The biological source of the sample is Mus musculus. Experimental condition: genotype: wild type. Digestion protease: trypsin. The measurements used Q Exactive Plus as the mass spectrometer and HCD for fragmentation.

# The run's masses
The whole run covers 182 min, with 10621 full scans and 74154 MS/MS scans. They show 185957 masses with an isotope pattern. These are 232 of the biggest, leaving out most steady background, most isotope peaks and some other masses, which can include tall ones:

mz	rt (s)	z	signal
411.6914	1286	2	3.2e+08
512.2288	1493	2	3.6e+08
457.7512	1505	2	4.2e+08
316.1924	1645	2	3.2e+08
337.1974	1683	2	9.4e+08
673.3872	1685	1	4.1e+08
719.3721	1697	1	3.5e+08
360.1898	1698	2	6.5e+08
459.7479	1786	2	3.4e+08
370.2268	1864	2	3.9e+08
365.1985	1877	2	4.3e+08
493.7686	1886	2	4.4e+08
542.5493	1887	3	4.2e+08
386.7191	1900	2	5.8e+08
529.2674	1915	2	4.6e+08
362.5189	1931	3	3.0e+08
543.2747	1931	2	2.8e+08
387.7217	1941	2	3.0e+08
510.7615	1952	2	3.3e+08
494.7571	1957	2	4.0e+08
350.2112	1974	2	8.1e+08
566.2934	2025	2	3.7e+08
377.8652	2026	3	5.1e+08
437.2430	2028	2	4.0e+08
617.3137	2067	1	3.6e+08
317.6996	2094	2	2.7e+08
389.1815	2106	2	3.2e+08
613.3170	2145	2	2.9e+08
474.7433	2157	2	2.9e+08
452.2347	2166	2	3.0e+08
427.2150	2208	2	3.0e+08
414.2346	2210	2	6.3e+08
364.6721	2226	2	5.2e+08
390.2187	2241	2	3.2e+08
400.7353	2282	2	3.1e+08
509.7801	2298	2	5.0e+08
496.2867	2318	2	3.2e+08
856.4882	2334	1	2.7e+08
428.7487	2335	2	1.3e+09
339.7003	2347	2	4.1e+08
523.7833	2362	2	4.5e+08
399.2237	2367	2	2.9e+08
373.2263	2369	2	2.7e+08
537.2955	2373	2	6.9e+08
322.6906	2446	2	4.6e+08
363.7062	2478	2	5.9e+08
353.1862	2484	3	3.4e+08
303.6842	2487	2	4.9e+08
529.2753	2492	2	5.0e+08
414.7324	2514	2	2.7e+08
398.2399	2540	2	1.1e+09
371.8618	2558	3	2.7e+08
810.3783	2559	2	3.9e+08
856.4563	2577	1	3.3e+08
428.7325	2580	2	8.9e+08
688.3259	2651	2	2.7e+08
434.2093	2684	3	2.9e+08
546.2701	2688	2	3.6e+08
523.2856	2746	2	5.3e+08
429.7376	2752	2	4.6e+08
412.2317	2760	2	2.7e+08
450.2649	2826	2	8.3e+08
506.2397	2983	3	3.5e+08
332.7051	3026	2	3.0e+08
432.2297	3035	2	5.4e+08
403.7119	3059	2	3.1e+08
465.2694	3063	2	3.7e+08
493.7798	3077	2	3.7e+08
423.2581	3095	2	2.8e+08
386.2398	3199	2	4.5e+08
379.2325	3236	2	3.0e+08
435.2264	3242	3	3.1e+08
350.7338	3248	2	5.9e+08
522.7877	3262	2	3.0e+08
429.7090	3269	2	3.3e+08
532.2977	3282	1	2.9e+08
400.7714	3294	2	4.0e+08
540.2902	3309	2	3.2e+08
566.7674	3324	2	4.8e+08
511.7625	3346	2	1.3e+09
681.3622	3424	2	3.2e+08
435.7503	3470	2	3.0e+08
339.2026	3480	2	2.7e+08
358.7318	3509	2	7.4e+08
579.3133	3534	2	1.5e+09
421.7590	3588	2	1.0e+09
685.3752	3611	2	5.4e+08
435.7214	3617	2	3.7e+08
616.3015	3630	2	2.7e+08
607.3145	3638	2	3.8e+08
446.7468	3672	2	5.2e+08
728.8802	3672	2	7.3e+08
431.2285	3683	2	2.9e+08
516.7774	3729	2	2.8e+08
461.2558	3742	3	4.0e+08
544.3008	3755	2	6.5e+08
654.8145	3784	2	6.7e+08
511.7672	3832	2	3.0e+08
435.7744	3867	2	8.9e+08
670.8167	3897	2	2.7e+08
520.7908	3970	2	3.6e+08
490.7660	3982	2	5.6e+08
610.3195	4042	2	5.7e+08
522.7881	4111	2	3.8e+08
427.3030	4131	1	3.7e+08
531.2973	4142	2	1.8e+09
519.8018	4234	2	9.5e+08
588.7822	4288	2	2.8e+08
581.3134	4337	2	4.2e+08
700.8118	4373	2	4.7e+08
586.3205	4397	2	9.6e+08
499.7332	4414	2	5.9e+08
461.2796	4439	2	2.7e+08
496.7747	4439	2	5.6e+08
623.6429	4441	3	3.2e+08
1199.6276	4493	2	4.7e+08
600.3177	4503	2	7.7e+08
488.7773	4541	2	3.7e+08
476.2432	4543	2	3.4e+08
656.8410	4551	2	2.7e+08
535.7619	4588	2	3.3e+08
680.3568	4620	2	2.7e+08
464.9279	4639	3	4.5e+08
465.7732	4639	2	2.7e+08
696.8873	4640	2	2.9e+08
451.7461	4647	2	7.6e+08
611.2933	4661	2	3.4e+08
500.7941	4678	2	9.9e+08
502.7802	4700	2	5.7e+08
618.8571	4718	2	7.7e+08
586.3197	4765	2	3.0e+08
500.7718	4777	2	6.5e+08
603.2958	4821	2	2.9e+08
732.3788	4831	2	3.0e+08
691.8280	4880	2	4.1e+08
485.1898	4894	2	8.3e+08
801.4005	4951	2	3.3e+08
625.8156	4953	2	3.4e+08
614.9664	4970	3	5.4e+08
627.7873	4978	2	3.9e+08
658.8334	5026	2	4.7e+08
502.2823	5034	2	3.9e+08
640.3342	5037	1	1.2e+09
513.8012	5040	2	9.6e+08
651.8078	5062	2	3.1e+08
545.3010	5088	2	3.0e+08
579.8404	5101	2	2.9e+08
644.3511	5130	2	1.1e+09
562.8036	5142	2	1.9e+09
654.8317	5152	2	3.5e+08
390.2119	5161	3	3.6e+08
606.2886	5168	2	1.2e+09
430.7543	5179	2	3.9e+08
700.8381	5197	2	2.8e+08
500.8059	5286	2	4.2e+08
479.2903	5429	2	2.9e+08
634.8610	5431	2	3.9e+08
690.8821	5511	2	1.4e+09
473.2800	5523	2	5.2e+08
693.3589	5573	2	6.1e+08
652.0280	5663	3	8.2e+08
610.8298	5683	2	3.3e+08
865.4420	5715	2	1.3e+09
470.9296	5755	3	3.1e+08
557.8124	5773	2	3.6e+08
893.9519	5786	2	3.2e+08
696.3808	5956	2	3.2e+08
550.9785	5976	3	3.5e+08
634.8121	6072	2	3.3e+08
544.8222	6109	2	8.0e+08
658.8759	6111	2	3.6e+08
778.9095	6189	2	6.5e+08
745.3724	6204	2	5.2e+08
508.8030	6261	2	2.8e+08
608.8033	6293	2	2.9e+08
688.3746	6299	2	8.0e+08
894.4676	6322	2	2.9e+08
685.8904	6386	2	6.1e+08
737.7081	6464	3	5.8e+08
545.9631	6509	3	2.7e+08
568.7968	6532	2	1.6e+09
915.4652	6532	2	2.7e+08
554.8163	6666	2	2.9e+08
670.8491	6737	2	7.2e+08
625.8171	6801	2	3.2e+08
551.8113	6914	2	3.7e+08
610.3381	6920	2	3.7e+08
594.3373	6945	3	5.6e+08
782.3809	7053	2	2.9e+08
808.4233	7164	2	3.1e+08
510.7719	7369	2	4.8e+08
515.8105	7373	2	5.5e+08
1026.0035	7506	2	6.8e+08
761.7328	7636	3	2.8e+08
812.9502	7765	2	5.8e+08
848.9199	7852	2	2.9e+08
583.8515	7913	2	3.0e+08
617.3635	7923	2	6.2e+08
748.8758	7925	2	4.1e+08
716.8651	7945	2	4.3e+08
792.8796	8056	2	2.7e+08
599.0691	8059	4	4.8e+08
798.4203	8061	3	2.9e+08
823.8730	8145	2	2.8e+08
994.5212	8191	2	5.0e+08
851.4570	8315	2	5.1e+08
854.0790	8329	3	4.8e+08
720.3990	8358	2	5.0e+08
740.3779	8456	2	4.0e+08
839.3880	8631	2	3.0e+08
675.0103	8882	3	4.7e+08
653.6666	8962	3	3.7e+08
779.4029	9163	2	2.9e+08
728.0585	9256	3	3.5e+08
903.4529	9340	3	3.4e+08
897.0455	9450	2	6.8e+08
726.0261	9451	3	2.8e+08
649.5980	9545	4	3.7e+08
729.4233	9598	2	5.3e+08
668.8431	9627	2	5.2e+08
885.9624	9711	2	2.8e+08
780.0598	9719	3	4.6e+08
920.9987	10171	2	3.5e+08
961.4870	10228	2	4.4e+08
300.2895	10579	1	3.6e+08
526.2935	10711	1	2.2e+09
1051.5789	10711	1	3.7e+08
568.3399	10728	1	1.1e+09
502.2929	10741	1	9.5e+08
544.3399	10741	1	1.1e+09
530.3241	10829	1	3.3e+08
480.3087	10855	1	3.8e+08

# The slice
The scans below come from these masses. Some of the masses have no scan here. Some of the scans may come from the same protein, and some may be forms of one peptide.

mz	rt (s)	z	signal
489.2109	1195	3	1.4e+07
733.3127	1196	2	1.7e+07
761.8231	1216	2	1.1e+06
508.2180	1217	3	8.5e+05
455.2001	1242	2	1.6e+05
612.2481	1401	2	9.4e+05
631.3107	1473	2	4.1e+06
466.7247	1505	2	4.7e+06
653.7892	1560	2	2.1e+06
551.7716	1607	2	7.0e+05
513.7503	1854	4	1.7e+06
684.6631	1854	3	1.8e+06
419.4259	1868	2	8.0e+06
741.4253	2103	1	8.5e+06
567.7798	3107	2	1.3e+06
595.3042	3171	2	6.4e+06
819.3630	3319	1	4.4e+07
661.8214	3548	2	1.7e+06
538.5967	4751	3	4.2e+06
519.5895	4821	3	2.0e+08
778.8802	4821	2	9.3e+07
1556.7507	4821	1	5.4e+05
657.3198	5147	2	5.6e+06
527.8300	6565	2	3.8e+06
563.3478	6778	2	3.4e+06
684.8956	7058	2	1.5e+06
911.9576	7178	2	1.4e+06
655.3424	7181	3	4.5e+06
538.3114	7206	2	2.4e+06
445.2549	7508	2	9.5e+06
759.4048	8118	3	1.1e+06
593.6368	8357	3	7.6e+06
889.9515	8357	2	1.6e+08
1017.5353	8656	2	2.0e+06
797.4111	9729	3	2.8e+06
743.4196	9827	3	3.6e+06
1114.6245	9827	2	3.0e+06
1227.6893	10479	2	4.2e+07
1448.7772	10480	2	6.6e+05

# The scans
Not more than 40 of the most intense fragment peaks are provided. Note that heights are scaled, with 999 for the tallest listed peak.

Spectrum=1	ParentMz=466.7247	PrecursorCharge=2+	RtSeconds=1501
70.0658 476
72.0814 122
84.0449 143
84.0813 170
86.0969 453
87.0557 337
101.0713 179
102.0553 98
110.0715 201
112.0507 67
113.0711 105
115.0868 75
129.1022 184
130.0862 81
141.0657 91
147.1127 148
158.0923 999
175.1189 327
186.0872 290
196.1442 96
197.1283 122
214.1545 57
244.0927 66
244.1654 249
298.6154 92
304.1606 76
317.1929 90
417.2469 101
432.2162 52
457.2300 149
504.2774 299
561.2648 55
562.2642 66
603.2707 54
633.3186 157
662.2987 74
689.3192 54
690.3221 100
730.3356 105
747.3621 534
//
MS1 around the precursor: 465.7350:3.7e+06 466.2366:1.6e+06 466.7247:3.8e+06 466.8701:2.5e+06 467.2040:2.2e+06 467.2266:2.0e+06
Interpreted peaks: Imm-E-H2O = 84.04; Imm-L/I = 86.10; a1 = 87.06; Imm-E = 102.06; a2 = 158.09; y1 = 175.12; b2 = 186.09; internal-NE = 244.09; y2 = 304.16; y3 = 417.25; y4 = 504.28; y5 = 633.32; y6-NH3 = 730.34; y6 = 747.36
Ranking: {"[+57.0215]-GANESLER": "likely"}
Source protein: Alpha-internexin (Ina, P46660), if the peptide is right

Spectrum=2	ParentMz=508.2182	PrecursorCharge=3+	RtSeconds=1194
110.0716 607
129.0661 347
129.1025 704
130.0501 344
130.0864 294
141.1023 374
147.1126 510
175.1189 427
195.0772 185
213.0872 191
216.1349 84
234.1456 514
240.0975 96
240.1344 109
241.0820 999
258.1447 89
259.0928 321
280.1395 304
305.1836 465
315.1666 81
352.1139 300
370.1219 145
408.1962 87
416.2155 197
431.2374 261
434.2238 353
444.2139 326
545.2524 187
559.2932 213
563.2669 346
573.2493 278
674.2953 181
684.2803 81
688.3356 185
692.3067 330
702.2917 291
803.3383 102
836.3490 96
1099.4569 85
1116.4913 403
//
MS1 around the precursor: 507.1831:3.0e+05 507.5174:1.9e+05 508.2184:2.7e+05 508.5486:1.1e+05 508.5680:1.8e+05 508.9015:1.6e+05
Interpreted peaks: y1-H2O = 129.10; y1-NH3 = 130.09; y1 = 147.11; y2-H2O = 216.13; y2 = 234.15; internal-EE-H2O = 241.08; internal-EE = 259.09; y3 = 305.18; b2 = 315.17; a3 = 416.22; y4 = 434.22; b3 = 444.21; y5-H2O = 545.25; y5 = 563.27; b4 = 573.25; y6-H2O = 674.30; b5-H2O = 684.28; y6 = 692.31; b5 = 702.29; y7-H2O = 803.34
Ranking: {"[+57.0215]-KEEEEEEEEASK": "toss-up", "KEE[+57.0215]EEEEEEASK": "long shot"}
Source protein: Alpha-internexin (Ina, P46660), if the peptide is right

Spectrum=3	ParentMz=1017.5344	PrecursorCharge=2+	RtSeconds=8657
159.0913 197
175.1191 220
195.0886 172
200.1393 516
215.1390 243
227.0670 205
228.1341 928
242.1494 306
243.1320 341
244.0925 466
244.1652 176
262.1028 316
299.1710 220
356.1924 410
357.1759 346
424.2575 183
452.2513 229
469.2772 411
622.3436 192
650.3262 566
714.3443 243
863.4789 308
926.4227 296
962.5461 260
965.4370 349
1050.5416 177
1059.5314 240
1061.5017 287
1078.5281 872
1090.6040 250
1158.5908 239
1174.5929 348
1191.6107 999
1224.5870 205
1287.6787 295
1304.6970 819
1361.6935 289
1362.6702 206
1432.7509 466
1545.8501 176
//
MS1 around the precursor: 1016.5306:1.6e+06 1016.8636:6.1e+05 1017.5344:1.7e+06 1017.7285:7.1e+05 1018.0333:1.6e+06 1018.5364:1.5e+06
Interpreted peaks: b2 = 195.09; internal-NI-CO = 200.14; internal-IE-CO = 215.14; internal-NI = 228.13; internal-IGA = 242.15; internal-IE = 243.13; y2-H2O = 244.09; y2 = 262.10; internal-AIN = 299.17; internal-GAIN = 356.19; y3-H2O = 357.18; b6 = 650.33; b9 = 965.44; b10-NH3 = 1061.50; b10 = 1078.53; b11-NH3 = 1174.59; b11 = 1191.61; b12-NH3 = 1287.68; b12 = 1304.70; b14 = 1432.75; b15 = 1545.85
Ranking: {"GHLDNISNNLLIGAINIEN": "near certain"}
Source protein: Aconitate hydratase, mitochondrial (Aco2, Q99KI0)

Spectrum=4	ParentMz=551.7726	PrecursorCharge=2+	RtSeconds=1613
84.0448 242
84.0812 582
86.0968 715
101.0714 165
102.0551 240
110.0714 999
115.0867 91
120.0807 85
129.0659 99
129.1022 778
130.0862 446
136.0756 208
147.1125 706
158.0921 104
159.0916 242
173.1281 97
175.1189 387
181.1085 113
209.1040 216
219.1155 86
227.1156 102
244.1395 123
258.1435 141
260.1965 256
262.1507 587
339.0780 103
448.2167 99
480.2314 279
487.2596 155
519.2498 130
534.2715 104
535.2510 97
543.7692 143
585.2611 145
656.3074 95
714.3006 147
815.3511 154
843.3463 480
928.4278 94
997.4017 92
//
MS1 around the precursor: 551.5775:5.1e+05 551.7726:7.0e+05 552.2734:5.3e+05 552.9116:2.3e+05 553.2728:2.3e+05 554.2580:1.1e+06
Interpreted peaks: Imm-E-H2O = 84.04; Imm-K-NH3 = 84.08; Imm-L/I = 86.10; Imm-E = 102.06; y1-H2O = 129.10; y1-NH3 = 130.09; y1 = 147.11; b2-NH3 = 227.12; b2 = 244.14; y2 = 260.20; b5 = 585.26; b6 = 714.30; a7 = 815.35; b7 = 843.35
Ranking: {"SRPEDEELK": "near certain"}
Source protein: Acyl-CoA-binding domain-containing protein 7 (Acbd7, Q9D258)

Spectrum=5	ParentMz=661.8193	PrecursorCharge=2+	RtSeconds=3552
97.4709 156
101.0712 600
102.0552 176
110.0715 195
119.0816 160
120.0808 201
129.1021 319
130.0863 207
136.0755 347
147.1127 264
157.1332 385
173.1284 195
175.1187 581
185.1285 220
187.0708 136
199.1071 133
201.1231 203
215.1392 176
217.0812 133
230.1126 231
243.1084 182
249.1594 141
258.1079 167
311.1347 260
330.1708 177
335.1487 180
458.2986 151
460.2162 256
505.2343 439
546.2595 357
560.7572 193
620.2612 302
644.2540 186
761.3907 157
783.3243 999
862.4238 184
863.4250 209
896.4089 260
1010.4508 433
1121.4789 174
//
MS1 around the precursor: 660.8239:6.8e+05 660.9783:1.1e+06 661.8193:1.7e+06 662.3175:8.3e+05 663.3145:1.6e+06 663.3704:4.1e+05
Interpreted peaks: Imm-Q = 101.07; Imm-Y = 136.08; a2 = 157.13; y1 = 175.12; b2 = 185.13; internal-QN = 243.11; y4 = 505.23; y9-H2O²⁺ = 560.76; y5 = 620.26; y6 = 783.32; y7 = 896.41; y8 = 1010.45; y9-NH3 = 1121.48
Ranking: {"ALQNIYDQSDR": "near certain"}
Source protein: Dihydropyrimidinase-related protein 2 (Dpysl2, A0AAQ4VMY7)

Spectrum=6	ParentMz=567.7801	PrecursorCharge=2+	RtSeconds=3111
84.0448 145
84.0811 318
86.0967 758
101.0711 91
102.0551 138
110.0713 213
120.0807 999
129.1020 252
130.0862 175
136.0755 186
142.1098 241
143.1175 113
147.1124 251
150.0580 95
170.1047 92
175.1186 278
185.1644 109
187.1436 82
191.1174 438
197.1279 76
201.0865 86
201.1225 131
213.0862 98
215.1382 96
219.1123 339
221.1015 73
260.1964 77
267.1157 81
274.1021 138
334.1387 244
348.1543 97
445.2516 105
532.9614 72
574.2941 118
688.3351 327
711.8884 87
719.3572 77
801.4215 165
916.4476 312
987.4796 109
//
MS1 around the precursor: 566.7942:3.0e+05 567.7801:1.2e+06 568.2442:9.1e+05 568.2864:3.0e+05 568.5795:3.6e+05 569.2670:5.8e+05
Interpreted peaks: Imm-E-H2O = 84.04; Imm-L/I = 86.10; Imm-Q = 101.07; Imm-E = 102.06; Imm-F = 120.08; y1 = 175.12; a2 = 191.12; b2 = 219.11; b3 = 334.14; y4 = 445.25; y5 = 574.29; y6 = 688.34; y7 = 801.42; y8 = 916.45; y9 = 987.48
Ranking: {"FAN[+0.9840]LNEQAAR": "near certain"}
Source protein: Alpha-internexin (Ina, P46660)

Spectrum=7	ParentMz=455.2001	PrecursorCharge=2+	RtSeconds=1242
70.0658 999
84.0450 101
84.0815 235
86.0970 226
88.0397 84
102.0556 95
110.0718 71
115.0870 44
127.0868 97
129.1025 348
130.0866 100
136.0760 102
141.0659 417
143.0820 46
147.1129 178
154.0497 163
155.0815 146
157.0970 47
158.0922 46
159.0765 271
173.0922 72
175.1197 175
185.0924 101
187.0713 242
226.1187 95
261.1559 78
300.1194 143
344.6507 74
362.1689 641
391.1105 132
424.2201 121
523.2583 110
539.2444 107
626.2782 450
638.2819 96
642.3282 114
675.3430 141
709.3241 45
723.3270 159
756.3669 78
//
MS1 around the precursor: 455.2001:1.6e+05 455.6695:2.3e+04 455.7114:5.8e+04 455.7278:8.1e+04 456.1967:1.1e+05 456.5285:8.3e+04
Interpreted peaks: Imm-P = 70.07; Imm-K-NH3 = 84.08; Imm-D = 88.04; y1-H2O = 129.10; y1-NH3 = 130.09; Imm-Y = 136.08; y1 = 147.11; internal-PS-CO = 157.10; a2 = 159.08; internal-PS = 185.09; b2 = 187.07; y2 = 261.16; internal-DPS = 300.12; y6²⁺ = 362.17; y3 = 424.22; y4 = 539.24; y5 = 626.28; y6 = 723.33
Ranking: {"ADPSDYNK": "near certain"}
Source protein: Aconitate hydratase, mitochondrial (Aco2, Q99KI0)

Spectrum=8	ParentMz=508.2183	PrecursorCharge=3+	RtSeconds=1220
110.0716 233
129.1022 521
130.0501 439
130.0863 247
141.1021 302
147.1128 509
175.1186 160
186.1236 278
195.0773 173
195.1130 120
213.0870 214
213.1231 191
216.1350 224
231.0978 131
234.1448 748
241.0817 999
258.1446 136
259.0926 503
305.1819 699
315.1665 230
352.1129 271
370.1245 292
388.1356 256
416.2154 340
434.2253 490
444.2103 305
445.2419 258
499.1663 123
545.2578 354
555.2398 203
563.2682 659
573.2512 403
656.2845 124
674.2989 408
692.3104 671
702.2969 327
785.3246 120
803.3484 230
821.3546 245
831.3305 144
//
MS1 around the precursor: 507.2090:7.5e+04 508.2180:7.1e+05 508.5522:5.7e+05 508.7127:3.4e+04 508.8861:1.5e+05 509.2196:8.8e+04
Interpreted peaks: y1-H2O = 129.10; y1-NH3 = 130.09; y1 = 147.11; b1 = 186.12; y2-H2O = 216.14; internal-EE-CO = 231.10; y2 = 234.14; internal-EE-H2O = 241.08; internal-EE = 259.09; y3 = 305.18; b2 = 315.17; internal-EEE-H2O = 370.12; internal-EEE = 388.14; a3 = 416.22; y4 = 434.23; b3 = 444.21; y5-H2O = 545.26; b4-H2O = 555.24; y5 = 563.27; b4 = 573.25; y6-H2O = 674.30; y6 = 692.31; b5 = 702.30; y7-H2O = 803.35; y7 = 821.35; b6 = 831.33
Ranking: {"[+57.0215]-KEEEEEEEEASK": "very likely"}
Source protein: Alpha-internexin (Ina, P46660)

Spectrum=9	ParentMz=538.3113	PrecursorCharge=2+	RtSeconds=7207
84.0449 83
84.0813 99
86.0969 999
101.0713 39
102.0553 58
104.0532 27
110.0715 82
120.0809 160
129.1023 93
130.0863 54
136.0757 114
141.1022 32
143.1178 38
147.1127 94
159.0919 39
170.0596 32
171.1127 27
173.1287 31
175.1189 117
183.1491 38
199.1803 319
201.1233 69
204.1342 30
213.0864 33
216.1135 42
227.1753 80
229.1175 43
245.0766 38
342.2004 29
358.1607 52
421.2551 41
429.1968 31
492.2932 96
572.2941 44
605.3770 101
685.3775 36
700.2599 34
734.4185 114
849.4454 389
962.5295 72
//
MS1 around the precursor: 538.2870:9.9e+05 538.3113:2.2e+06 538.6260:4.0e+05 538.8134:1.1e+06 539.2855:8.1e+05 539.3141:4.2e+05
Interpreted peaks: Imm-E-H2O = 84.04; Imm-L/I = 86.10; Imm-E = 102.06; Imm-F = 120.08; y1 = 175.12; a2 = 199.18; internal-LD-CO = 201.12; b2 = 227.18; internal-LD = 229.12; internal-DE = 245.08; b3 = 342.20; internal-LDE = 358.16; y3 = 421.26; internal-DELA = 429.20; y4 = 492.29; y5 = 605.38; y6 = 734.42; y7 = 849.45; y8 = 962.53
Ranking: {"LLDELAFVR": "near certain"}
Source protein: Alpha-internexin (Ina, P46660)

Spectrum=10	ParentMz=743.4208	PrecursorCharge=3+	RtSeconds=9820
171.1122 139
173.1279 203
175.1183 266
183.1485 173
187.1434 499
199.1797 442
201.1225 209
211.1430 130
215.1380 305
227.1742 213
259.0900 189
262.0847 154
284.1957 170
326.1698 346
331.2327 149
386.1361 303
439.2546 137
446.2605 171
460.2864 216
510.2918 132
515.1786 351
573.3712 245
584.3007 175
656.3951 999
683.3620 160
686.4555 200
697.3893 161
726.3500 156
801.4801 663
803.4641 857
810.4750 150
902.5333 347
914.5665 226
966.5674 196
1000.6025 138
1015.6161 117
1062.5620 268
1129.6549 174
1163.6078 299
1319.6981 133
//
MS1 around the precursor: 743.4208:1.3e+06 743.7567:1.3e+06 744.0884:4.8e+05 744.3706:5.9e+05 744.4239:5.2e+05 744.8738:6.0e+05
Interpreted peaks: internal-GI = 171.11; internal-PI-CO = 183.15; a2 = 199.18; y2-NH3 = 201.12; internal-PI = 211.14; b2 = 227.17; internal-TC[+57.0215] = 262.08; internal-PID = 326.17; y3 = 331.23; internal-PIDL = 439.25; y4 = 446.26; internal-PIDLA = 510.29; y6 = 656.40; b8 = 697.39; y7 = 803.46; b9 = 810.48; y8 = 902.53; b11 = 966.57; y9 = 1062.56; y10 = 1163.61; y12 = 1319.70
Ranking: {"LIN[+0.9840]GGIAGLVGVTC[+57.0215]VFPIDLAK": "very likely"}
Source protein: Mitochondrial glutamate carrier 2 (Slc25a18, Q9DB41)

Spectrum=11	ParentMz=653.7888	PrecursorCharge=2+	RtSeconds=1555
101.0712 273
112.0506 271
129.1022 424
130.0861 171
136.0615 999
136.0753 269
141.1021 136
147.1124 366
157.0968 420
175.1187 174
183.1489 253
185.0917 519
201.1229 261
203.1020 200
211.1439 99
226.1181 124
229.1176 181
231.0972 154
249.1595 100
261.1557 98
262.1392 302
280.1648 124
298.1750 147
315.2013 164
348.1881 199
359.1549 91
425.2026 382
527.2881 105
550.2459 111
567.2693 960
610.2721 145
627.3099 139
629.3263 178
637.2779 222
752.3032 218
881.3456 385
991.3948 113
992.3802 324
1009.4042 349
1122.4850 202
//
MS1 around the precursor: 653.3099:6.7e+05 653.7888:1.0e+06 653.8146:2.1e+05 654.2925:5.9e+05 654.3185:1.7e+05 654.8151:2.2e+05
Interpreted peaks: Imm-Q = 101.07; y1-H2O = 129.10; y1-NH3 = 130.09; y1 = 147.11; a2 = 157.10; b2 = 185.09; y2 = 261.16; b3-H2O = 280.16; b3 = 298.18; y3 = 348.19; y5 = 550.25; y11²⁺ = 610.27; y6 = 637.28; y7 = 752.30; y8 = 881.35; y9-H2O = 991.39; y9-NH3 = 992.38; y9 = 1009.40; y10 = 1122.49
Ranking: {"SPIQEN[+0.9840]SSDSNK": "near certain"}
Source protein: Claudin domain-containing protein 1 (Cldnd1, Q9CQX5)

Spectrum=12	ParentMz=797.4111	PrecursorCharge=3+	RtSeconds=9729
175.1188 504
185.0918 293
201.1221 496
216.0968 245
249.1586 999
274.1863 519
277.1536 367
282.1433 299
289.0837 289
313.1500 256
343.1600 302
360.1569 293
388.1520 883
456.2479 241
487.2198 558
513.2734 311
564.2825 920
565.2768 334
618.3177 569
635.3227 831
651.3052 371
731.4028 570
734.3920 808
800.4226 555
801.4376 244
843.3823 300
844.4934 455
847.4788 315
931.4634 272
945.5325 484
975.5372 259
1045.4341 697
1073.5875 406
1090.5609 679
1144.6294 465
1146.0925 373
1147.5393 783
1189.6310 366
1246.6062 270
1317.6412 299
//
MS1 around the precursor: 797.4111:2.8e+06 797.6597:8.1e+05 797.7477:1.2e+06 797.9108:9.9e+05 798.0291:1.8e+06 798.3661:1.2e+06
Interpreted peaks: y1 = 175.12; y2 = 274.19; internal-QDV = 343.16; y5 = 618.32; y6 = 731.40; b8 = 800.42; y7 = 844.49; b9 = 931.46; y8 = 945.53; y9 = 1073.59; y10 = 1144.63; b11 = 1147.54; b12 = 1246.61; b13 = 1317.64
Ranking: {"RTGDAISVMSEVAQTLLTQDVR": "very likely"}
Source protein: 1-acyl-sn-glycerol-3-phosphate acyltransferase alpha (Agpat1, O35083)

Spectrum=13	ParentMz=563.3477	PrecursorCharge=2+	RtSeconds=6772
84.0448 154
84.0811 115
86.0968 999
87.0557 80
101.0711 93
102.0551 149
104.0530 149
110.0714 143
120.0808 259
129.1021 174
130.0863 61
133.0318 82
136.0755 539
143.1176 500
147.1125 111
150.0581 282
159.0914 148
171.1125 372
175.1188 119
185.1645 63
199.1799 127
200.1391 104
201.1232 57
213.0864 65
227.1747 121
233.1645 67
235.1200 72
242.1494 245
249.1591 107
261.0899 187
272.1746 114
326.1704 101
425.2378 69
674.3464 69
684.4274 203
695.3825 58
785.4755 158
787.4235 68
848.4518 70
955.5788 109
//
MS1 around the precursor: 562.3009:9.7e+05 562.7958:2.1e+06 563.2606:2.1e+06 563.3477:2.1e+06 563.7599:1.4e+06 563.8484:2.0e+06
Interpreted peaks: Imm-K-NH3 = 84.08; Imm-L/I = 86.10; y1-H2O = 129.10; y1-NH3 = 130.09; a2 = 143.12; y1 = 147.11; b2 = 171.11; internal-VT = 201.12; b3 = 242.15; internal-PLD = 326.17; internal-PLDV = 425.24; y6 = 684.43; y7 = 785.48; y9 = 955.58
Ranking: {"AVAVTPLDVLK": "near certain"}
Source protein: Mitochondrial glutamate carrier 2 (Slc25a18, Q9DB41)

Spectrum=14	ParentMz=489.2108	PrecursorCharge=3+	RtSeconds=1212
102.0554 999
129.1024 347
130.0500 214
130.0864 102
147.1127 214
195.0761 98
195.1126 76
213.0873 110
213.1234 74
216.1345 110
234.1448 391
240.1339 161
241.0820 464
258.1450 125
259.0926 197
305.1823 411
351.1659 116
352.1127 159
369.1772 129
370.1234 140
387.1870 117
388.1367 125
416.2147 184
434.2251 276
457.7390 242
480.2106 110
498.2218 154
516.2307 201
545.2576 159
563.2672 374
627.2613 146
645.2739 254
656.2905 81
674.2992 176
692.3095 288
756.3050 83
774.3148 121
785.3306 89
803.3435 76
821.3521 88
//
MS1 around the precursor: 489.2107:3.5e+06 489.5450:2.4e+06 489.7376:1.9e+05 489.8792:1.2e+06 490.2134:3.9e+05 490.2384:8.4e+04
Relative to scan 8, this peptide measures about 57.02 Da lighter. The peaks in common include scan 8's y1, y2, y3, y4, y5, y6 and y7. Moved by the same mass: scan 8's b2 to 258.15, b3 to 387.19, b4 to 516.23, b5 to 645.27, b6 to 774.31.
Interpreted peaks: Imm-E = 102.06; y1-H2O = 129.10; y1-NH3 = 130.09; y1 = 147.11; y2-H2O = 216.13; y2 = 234.14; b2-H2O = 240.13; internal-EE-H2O = 241.08; b2 = 258.15; internal-EE = 259.09; y3 = 305.18; b3-H2O = 369.18; internal-EEE-H2O = 370.12; b3 = 387.19; internal-EEE = 388.14; y4-H2O = 416.21; y4 = 434.23; b4-H2O = 498.22; b4 = 516.23; y5-H2O = 545.26; y5 = 563.27; b5-H2O = 627.26; b5 = 645.27; y6-H2O = 674.30; y6 = 692.31; b6-H2O = 756.31; b6 = 774.31; y7-H2O = 803.34; y7 = 821.35
Ranking: {"KEEEEEEEEASK": "very likely", "EKEEEEEEEASK": "long shot"}
Source protein: Alpha-internexin (Ina, P46660)

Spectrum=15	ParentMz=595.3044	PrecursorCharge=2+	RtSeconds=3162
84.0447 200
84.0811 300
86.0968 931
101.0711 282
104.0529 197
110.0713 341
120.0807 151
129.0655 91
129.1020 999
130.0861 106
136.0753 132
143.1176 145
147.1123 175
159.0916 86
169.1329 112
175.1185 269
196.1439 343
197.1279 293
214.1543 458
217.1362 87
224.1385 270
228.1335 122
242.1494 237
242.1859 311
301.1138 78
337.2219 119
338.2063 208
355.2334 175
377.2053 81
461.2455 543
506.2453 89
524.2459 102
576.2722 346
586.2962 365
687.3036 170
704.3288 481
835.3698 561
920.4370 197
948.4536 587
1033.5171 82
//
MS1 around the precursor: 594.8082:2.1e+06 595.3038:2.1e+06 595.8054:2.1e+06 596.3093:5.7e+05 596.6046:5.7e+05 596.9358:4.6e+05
Interpreted peaks: Imm-Q-NH3 = 84.04; Imm-L/I = 86.10; a1 = 101.07; Imm-M = 104.05; y1 = 175.12; a2 = 214.15; b2-H2O = 224.14; b2 = 242.15; internal-QDG = 301.11; b3-H2O = 337.22; b3-NH3 = 338.21; b3 = 355.23; y4 = 461.25; y5 = 576.27; precursor-H2O²⁺ = 586.30; y6-NH3 = 687.30; y6 = 704.33; y7 = 835.37; y8 = 948.45
Ranking: {"QLLMQDGTQR": "near certain"}
Source protein: Mitochondrial glutamate carrier 2 (Slc25a18, Q9DB41)

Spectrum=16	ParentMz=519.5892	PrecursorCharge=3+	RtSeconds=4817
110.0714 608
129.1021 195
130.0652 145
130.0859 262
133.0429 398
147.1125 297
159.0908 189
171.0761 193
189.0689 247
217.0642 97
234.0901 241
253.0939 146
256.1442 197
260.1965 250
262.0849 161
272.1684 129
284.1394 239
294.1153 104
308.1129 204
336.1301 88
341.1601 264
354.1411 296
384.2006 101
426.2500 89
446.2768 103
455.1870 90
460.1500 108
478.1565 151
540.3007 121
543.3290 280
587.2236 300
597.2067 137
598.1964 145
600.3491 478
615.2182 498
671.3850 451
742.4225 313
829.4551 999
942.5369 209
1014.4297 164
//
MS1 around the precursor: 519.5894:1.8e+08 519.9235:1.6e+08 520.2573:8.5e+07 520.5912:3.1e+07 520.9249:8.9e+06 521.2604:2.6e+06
Interpreted peaks: Imm-H = 110.07; y1-H2O = 129.10; y1-NH3 = 130.09; a1 = 133.04; y1 = 147.11; Imm-W = 159.09; a2 = 234.09; internal-DH = 253.09; internal-PW-CO = 256.14; y2 = 260.20; b2 = 262.08; y4²⁺ = 272.17; internal-PW = 284.14; b5²⁺ = 308.11; internal-TDH-H2O = 336.13; internal-GPW = 341.16; internal-TDH = 354.14; y3 = 446.28; internal-TTDH = 455.19; b4-H2O = 460.15; b4 = 478.16; y10²⁺ = 540.30; y4 = 543.33; a5 = 587.22; b5-H2O = 597.21; y5 = 600.35; b5 = 615.22; y6 = 671.39; y7 = 742.42; y8 = 829.46; y9 = 942.54; b10 = 1014.43
Ranking: {"C[+57.0215]TTDHISAAGPWLK": "near certain"}
Source protein: Aconitate hydratase, mitochondrial (Aco2, Q99KI0)

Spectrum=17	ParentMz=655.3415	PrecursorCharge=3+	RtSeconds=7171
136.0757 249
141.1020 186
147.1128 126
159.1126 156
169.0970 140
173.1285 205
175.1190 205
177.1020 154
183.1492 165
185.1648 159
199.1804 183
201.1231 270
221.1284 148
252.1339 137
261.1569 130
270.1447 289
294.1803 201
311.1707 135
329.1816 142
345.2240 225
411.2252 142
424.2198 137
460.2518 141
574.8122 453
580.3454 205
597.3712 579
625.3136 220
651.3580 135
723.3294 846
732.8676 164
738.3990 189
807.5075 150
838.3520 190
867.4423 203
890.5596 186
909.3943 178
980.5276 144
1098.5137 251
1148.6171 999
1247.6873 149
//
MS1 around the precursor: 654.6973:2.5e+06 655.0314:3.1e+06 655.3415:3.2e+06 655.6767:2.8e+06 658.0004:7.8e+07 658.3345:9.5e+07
Interpreted peaks: Imm-Y = 136.08; y1 = 147.11; b3-H2O²⁺ = 177.10; y2 = 261.16; y3 = 424.22; b5-NH3 = 580.35; b5 = 597.37; y6 = 723.33; b7 = 807.51; y7 = 838.35; y8 = 909.39
Ranking: {"[+57.0215]-KQGLLPLTFADPSDYNK": "toss-up", "K[+57.0215]QGLLPLTFADPSDYNK": "long shot"}
Source protein: Aconitate hydratase, mitochondrial (Aco2, Q99KI0), if the peptide is right

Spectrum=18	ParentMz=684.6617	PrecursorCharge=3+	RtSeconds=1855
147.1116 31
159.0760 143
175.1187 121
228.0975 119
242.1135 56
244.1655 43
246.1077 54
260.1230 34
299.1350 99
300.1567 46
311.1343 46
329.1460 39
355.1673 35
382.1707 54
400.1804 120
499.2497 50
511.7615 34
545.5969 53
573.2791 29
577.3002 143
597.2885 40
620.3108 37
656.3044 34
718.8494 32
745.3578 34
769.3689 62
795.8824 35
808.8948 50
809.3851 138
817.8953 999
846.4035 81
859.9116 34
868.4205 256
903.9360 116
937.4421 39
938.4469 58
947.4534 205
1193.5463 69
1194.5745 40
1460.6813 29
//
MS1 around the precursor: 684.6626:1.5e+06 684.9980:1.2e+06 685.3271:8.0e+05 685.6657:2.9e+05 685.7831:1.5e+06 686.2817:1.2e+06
Interpreted peaks: b2 = 159.08; y1 = 175.12; b3-H2O = 228.10; internal-SAT-H2O = 242.11; b3 = 246.11; internal-SAT = 260.12; b4-H2O = 299.14; internal-TPT = 300.16; b5-H2O = 400.18; y13²⁺ = 718.85; y7 = 745.36; y14²⁺ = 769.37; y15-H2O²⁺ = 808.89; y15-NH3²⁺ = 809.39; y15²⁺ = 817.90; y8 = 846.40; y16-NH3²⁺ = 859.91; y16²⁺ = 868.42; y17²⁺ = 903.94; y18-H2O²⁺ = 938.45; y18²⁺ = 947.45; y11 = 1193.55
Ranking: {"SASATPTSRPYSTGSTSTHR": "near certain"}
Source protein: Mitochondrial glutamate carrier 2 (Slc25a18, Q9DB41)

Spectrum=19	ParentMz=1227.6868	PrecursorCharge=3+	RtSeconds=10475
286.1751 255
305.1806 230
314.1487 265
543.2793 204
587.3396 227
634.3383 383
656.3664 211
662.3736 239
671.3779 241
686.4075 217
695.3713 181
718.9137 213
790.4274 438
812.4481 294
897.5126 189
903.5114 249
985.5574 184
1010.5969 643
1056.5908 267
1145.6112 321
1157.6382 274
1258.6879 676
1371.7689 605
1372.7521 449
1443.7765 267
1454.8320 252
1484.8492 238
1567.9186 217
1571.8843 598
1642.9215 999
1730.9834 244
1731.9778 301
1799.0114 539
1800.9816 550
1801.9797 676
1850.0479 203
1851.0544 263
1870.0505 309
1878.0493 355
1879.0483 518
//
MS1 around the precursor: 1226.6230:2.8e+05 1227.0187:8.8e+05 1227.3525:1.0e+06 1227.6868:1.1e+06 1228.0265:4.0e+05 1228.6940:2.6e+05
Interpreted peaks: internal-ATL = 286.18; y3 = 305.18; y6 = 634.34; b13-H2O²⁺ = 662.37; b13²⁺ = 671.38; b14-H2O²⁺ = 718.91; y8 = 790.43; b9 = 897.51; y9 = 903.51; b10 = 1010.60; y11 = 1145.61; y12 = 1258.69; y14 = 1443.78; b14 = 1454.83; b15 = 1567.92; b16 = 1730.98; b16 isotope = 1731.98; y17 = 1800.98; y17 isotope = 1801.98; a17 = 1850.05; a17 isotope = 1851.05; b17 = 1878.05; b17 isotope = 1879.05
Ranking: {"GLGATLLRDIPFSIIYFPLFANLNQLGVSELTGK isolated at M+3": "very likely"}
Source protein: Mitochondrial glutamate carrier 2 (Slc25a18, Q9DB41)

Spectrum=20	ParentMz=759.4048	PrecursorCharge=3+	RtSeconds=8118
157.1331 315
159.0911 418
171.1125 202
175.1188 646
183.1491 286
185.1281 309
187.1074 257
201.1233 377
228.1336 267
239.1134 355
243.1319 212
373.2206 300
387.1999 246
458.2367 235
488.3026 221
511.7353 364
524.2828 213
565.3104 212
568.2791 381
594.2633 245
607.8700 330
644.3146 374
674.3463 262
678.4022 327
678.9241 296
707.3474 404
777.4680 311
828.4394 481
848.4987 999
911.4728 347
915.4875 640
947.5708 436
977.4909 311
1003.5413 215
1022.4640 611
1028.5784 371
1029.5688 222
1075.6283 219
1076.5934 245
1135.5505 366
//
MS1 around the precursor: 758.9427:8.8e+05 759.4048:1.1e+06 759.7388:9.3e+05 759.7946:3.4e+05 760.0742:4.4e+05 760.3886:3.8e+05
Interpreted peaks: y2-NH3 = 187.11; b9²⁺ = 511.74; b10²⁺ = 568.28; b5 = 594.26; y6 = 674.35; b6 = 707.35; y9 = 915.49; b9 = 1022.46; y10 = 1028.58; b10 = 1135.55
Ranking: {"[+57.0215]-GHLDNISNNLLIGAINIENGK": "long shot", "GH[+57.0215]LDNISNNLLIGAINIENGK": "long shot"}
Source protein: Aconitate hydratase, mitochondrial (Aco2, Q99KI0), if the peptide is right

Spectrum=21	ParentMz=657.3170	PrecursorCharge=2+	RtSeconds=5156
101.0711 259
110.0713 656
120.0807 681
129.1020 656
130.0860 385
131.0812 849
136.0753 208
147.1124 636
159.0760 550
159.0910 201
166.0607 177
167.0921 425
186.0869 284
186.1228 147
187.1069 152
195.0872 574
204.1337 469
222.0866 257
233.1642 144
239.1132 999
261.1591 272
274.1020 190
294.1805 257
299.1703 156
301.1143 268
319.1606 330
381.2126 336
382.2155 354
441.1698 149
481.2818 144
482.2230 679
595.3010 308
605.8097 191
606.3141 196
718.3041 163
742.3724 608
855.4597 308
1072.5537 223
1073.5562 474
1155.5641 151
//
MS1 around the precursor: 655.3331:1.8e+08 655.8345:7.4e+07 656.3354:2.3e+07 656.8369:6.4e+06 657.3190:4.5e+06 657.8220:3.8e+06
Interpreted peaks: Imm-Q = 101.07; Imm-F = 120.08; y1-H2O = 129.10; y1-NH3 = 130.09; a2 = 131.08; Imm-Y = 136.08; y1 = 147.11; b2 = 159.08; internal-GQ = 186.09; y2-H2O = 186.12; y2-NH3 = 187.11; y2 = 204.13; internal-IF-CO = 233.16; internal-IF = 261.16; b3 = 274.10; internal-GQI = 299.17; internal-DGQ = 301.11; y3 = 319.16; b5-H2O = 441.17; y4 = 482.22; y5 = 595.30; y6 = 742.37; y7 = 855.46; y10 = 1155.56
Ranking: {"SADGQIFIYDGK": "very likely"}
Source protein: WD repeat-containing protein 1 (Wdr1, O88342)

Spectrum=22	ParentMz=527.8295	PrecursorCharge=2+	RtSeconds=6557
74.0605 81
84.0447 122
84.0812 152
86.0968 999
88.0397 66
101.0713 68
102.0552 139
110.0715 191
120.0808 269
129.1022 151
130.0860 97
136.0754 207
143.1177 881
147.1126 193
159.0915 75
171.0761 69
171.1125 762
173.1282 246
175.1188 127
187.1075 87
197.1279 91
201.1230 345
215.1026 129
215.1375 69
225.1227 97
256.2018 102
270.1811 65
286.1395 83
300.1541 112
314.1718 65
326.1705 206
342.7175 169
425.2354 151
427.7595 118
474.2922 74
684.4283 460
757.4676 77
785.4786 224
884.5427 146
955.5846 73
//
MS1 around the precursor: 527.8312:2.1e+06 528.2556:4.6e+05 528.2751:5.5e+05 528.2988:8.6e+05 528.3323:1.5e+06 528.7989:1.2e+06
Relative to scan 13, the neutral mass is about 71.04 Da lighter. Recurring here: scan 13's y1, y6, y7 and y9. Shifted by that mass: that scan's b3 to 171.11 (b2 here).
Interpreted peaks: Imm-T = 74.06; Imm-K-NH3 = 84.08; Imm-L/I = 86.10; Imm-D = 88.04; y1-H2O = 129.10; y1-NH3 = 130.09; a2 = 143.12; y1 = 147.11; b2 = 171.11; internal-VT-CO = 173.13; internal-DV-CO = 187.11; internal-VT = 201.12; internal-DV = 215.10; b3 = 270.18; internal-PLD = 326.17; y6²⁺ = 342.72; y4 = 474.29; y6 = 684.43; y7 = 785.48; y8 = 884.54; y9 = 955.58
Ranking: {"VAVTPLDVLK": "near certain"}
Source protein: Mitochondrial glutamate carrier 2 (Slc25a18, Q9DB41)

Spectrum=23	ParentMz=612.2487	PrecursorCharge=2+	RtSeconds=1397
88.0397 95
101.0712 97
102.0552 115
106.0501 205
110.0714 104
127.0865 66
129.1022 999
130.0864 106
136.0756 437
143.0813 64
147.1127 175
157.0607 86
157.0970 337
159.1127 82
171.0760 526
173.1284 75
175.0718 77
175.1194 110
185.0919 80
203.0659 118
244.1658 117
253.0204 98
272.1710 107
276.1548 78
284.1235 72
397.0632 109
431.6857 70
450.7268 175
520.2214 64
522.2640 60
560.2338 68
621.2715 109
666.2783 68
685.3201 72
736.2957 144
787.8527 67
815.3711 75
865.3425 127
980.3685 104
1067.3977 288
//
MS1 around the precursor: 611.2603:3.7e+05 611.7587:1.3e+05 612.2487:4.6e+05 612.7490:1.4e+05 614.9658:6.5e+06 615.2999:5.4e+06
Interpreted peaks: Imm-D = 88.04; Imm-E = 102.06; a2 = 129.10; y1-NH3 = 130.09; y1 = 147.11; b2 = 157.10; internal-SD-CO = 175.07; internal-SD = 203.07; y2 = 276.15; y4 = 520.22; y5 = 621.27; y6 = 736.30; y7 = 865.34; y8 = 980.37; y9 = 1067.40
Ranking: {"GVSDEDTDEEK": "near certain"}
Source protein: Rab GTPase-activating protein 1 (Rabgap1, A2AWA9)

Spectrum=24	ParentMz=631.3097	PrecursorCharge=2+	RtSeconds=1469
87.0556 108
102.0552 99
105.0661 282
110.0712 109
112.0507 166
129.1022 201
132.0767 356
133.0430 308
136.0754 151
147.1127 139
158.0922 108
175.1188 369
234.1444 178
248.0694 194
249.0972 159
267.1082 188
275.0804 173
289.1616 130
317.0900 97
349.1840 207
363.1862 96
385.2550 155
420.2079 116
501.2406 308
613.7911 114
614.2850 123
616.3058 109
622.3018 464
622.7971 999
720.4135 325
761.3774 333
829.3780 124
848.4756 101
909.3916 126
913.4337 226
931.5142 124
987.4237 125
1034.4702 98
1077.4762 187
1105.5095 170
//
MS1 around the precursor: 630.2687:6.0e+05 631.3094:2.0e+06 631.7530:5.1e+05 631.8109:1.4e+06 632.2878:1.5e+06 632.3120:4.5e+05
Interpreted peaks: Imm-E = 102.06; y1-NH3 = 158.09; y1 = 175.12; y3 = 349.18; b5 = 501.24; precursor-H2O²⁺ = 622.30; precursor-NH3²⁺ = 622.80; y7 = 761.38; b9 = 913.43; y10 = 1034.47; y11 = 1105.51
Ranking: {"RASGEPSVESSR": "very likely"}
Source protein: Dihydropyrimidinase-related protein 2 (Dpysl2, A0AAQ4VMY7)

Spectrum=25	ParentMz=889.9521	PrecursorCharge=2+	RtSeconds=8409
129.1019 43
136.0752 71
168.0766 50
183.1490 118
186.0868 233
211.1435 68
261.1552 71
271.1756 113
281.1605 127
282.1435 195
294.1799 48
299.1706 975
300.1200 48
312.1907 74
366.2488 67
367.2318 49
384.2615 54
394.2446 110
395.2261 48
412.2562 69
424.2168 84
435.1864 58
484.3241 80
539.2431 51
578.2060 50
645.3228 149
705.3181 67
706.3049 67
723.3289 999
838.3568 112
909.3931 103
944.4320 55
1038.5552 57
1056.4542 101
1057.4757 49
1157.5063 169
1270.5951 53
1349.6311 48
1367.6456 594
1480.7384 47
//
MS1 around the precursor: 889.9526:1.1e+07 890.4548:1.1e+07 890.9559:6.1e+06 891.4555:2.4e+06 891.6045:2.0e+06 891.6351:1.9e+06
Compared with scan 7, this peptide measures about 869.50 Da heavier. Shared peaks include scan 7's y2, y3, y4 and y6.
Interpreted peaks: y1-H2O = 129.10; Imm-Y = 136.08; b2-H2O = 168.08; internal-LP-CO = 183.15; b2 = 186.09; internal-LP = 211.14; y2 = 261.16; a3 = 271.18; b3-H2O = 281.16; b3-NH3 = 282.14; internal-PLT-H2O = 294.18; b3 = 299.17; internal-DPS = 300.12; internal-PLT = 312.19; a4 = 384.26; b4-H2O = 394.24; b4-NH3 = 395.23; b4 = 412.26; y3 = 424.22; internal-TFAD = 435.19; y4 = 539.24; internal-PLTFAD = 645.32; y6-H2O = 705.32; y6-NH3 = 706.30; y6 = 723.33; y7 = 838.36; y8 = 909.39; b10-H2O = 1038.56; y9 = 1056.45; y10 = 1157.51; y11 = 1270.60; y12-H2O = 1349.63; y12 = 1367.65; y13 = 1480.74
Ranking: {"QGLLPLTFADPSDYNK": "near certain"}
Source protein: Aconitate hydratase, mitochondrial (Aco2, Q99KI0)

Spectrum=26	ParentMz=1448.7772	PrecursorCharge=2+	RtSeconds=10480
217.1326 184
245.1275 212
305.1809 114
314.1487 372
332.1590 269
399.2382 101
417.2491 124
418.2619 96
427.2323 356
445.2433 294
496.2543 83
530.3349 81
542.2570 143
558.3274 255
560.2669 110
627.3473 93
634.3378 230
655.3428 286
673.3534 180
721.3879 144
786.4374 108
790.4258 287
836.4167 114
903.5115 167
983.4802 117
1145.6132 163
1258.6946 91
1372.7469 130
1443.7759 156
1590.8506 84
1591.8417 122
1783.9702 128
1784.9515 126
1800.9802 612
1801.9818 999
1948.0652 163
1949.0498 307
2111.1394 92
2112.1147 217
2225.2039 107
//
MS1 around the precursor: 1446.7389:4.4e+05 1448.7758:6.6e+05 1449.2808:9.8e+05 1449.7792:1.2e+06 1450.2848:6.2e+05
Interpreted peaks: internal-PF-CO = 217.13; internal-PF = 245.13; y3 = 305.18; internal-PFS-H2O = 314.15; internal-PFS = 332.16; y4 = 418.26; internal-IPFS = 445.24; b5-H2O = 542.26; internal-PFSII = 558.33; b5 = 560.27; y6 = 634.34; b6-H2O = 655.34; b6 = 673.35; internal-PFSIIY = 721.39; b7 = 786.44; y8 = 790.43; y9 = 903.51; y11 = 1145.61; y12 = 1258.69; y13 = 1372.75; y14 = 1443.78; y15 = 1590.85; y15 isotope = 1591.84; y17 = 1800.98; y17 isotope = 1801.98; y18 = 1948.07
Ranking: {"DIPFSIIYFPLFANLNQLGVSELTGK": "near certain"}
Source protein: Mitochondrial glutamate carrier 2 (Slc25a18, Q9DB41)

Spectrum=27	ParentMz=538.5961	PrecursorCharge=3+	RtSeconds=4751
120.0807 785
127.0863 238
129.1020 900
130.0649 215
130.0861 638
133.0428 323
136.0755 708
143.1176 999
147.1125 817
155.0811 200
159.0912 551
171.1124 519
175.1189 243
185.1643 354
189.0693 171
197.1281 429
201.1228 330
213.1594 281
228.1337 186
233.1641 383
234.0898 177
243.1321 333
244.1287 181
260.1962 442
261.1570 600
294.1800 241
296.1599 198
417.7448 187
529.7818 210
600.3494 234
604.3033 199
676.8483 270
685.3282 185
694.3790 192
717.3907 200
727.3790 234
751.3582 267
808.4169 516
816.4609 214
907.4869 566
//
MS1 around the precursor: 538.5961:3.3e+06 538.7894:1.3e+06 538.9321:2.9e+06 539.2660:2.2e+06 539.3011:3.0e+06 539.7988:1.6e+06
Interpreted peaks: y1-H2O = 129.10; y1-NH3 = 130.09; a1 = 133.04; y1 = 147.11; Imm-W = 159.09; a2 = 234.09; y2 = 260.20; y5 = 600.35; y12²⁺ = 676.85; y13²⁺ = 727.38
Ranking: {"C[+57.0215]TTDH[+57.0215]ISAAGPWLK": "long shot", "[+57.0215]-C[+57.0215]TTDHISAAGPWLK": "long shot"}
Source protein: Aconitate hydratase, mitochondrial (Aco2, Q99KI0), if the peptide is right

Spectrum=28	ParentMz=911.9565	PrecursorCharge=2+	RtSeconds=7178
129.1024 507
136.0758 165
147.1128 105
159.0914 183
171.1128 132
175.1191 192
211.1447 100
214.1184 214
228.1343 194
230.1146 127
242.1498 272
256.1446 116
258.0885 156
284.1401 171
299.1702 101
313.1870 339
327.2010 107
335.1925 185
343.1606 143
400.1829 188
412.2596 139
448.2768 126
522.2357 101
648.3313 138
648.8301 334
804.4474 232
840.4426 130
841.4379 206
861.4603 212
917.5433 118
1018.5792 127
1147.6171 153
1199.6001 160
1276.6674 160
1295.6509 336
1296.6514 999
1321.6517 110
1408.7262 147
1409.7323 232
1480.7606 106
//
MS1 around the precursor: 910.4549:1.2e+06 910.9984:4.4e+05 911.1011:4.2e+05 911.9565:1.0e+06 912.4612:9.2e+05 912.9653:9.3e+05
Interpreted peaks: a1 = 129.10; y1 = 147.11; b2 = 214.12; y3 = 335.19; b3 = 343.16; b4 = 400.18; y4 = 448.28; y8 = 804.45; y10 = 1018.58; y11 = 1147.62; y12 = 1276.67; y14 = 1480.76
Ranking: {"[+57.0215]-VGEGFEETLGEAVISTK": "long shot", "[+57.0215]-VGEGFEETLGEAVLSTK": "long shot"}
Source protein: Alpha-internexin (Ina, P46660), if the peptide is right

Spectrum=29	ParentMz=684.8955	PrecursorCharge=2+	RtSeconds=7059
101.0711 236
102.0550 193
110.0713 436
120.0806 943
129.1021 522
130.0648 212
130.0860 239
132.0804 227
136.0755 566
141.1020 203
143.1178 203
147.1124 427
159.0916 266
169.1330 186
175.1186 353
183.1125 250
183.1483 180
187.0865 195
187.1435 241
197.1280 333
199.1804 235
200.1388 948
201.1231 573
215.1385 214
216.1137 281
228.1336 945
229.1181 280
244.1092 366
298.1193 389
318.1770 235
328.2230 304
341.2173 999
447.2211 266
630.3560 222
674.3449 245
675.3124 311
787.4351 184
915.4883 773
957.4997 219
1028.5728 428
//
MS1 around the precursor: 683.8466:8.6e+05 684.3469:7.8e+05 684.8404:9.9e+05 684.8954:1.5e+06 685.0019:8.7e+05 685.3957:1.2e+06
Interpreted peaks: Imm-E = 102.06; y1-H2O = 129.10; y1-NH3 = 130.09; y1 = 147.11; a2 = 200.14; b2 = 228.13; y3 = 318.18; b3 = 341.22; y4 = 447.22; y6 = 674.34; y7 = 787.44; y9 = 915.49; y10 = 1028.57
Ranking: {"NLLIGAINIENGK": "near certain"}
Source protein: Aconitate hydratase, mitochondrial (Aco2, Q99KI0)

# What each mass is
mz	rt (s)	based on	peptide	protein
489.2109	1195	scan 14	KEEEEEEEEASK	Ina
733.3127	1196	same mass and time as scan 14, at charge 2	KEEEEEEEEASK	Ina
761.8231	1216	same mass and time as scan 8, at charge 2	[+57.0215]-KEEEEEEEEASK	Ina
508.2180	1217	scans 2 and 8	[+57.0215]-KEEEEEEEEASK	Ina
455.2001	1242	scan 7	ADPSDYNK	Aco2
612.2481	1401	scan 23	GVSDEDTDEEK	Rabgap1
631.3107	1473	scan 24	RASGEPSVESSR	Dpysl2
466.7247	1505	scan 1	[+57.0215]-GANESLER (uncertain)	Ina, if the peptide is right
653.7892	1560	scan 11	SPIQEN[+0.9840]SSDSNK	Cldnd1
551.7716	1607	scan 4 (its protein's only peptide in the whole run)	SRPEDEELK	Acbd7 (rests on one peptide)
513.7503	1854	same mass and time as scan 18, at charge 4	SASATPTSRPYSTGSTSTHR	Slc25a18
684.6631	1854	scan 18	SASATPTSRPYSTGSTSTHR	Slc25a18
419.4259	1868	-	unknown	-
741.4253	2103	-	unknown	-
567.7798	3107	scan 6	FAN[+0.9840]LNEQAAR	Ina
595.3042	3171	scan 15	QLLMQDGTQR	Slc25a18
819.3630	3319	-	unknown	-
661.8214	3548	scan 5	ALQNIYDQSDR	Dpysl2
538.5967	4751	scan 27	C[+57.0215]TTDH[+57.0215]ISAAGPWLK (only a guess)	Aco2, if the peptide is right
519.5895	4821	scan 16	C[+57.0215]TTDHISAAGPWLK	Aco2
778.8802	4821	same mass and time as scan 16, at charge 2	C[+57.0215]TTDHISAAGPWLK	Aco2
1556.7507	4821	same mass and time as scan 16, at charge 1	C[+57.0215]TTDHISAAGPWLK	Aco2
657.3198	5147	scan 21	SADGQIFIYDGK	Wdr1
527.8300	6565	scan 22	VAVTPLDVLK	Slc25a18
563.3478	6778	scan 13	AVAVTPLDVLK	Slc25a18
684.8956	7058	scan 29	NLLIGAINIENGK	Aco2
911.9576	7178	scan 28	[+57.0215]-VGEGFEETLGEAVISTK (only a guess)	Ina, if the peptide is right
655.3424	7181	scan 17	[+57.0215]-KQGLLPLTFADPSDYNK (only a guess)	Aco2, if the peptide is right
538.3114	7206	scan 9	LLDELAFVR	Ina
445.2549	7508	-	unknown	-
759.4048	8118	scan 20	[+57.0215]-GHLDNISNNLLIGAINIENGK (only a guess)	Aco2, if the peptide is right
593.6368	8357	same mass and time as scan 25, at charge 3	QGLLPLTFADPSDYNK	Aco2
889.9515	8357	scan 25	QGLLPLTFADPSDYNK	Aco2
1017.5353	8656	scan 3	GHLDNISNNLLIGAINIEN	Aco2
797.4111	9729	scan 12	RTGDAISVMSEVAQTLLTQDVR	Agpat1
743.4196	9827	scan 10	LIN[+0.9840]GGIAGLVGVTC[+57.0215]VFPIDLAK	Slc25a18
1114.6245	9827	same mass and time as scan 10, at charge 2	LIN[+0.9840]GGIAGLVGVTC[+57.0215]VFPIDLAK	Slc25a18
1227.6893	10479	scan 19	GLGATLLRDIPFSIIYFPLFANLNQLGVSELTGK isolated at M+3	Slc25a18
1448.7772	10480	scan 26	DIPFSIIYFPLFANLNQLGVSELTGK	Slc25a18

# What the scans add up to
- Scans 3, 7, 16, 25 and 29: 5 peptides of Aconitate hydratase, mitochondrial (Aco2, Q99KI0). These scans cover residues 592-605, 608-628 and 702-717 of its 780 residues. Scans 17, 20 and 27 may belong here too.
- Scans 5 and 24: 2 peptides of Dihydropyrimidinase-related protein 2 (Dpysl2, A0AAQ4VMY7). These scans cover residues 84-95 and 107-117 of its 673 residues.
- Scans 6, 8, 9 and 14: 3 peptides of Alpha-internexin (Ina, P46660). These scans cover residues 220-228, 291-300 and 448-459 of its 501 residues. Scans 1, 2 and 28 may belong here too.
- Scans 10, 13, 15, 18, 19, 22 and 26: 7 peptides of Mitochondrial glutamate carrier 2 (Slc25a18, Q9DB41). These scans cover residues 17-38, 96-105, 148-167, 190-223 and 241-251 of its 320 residues.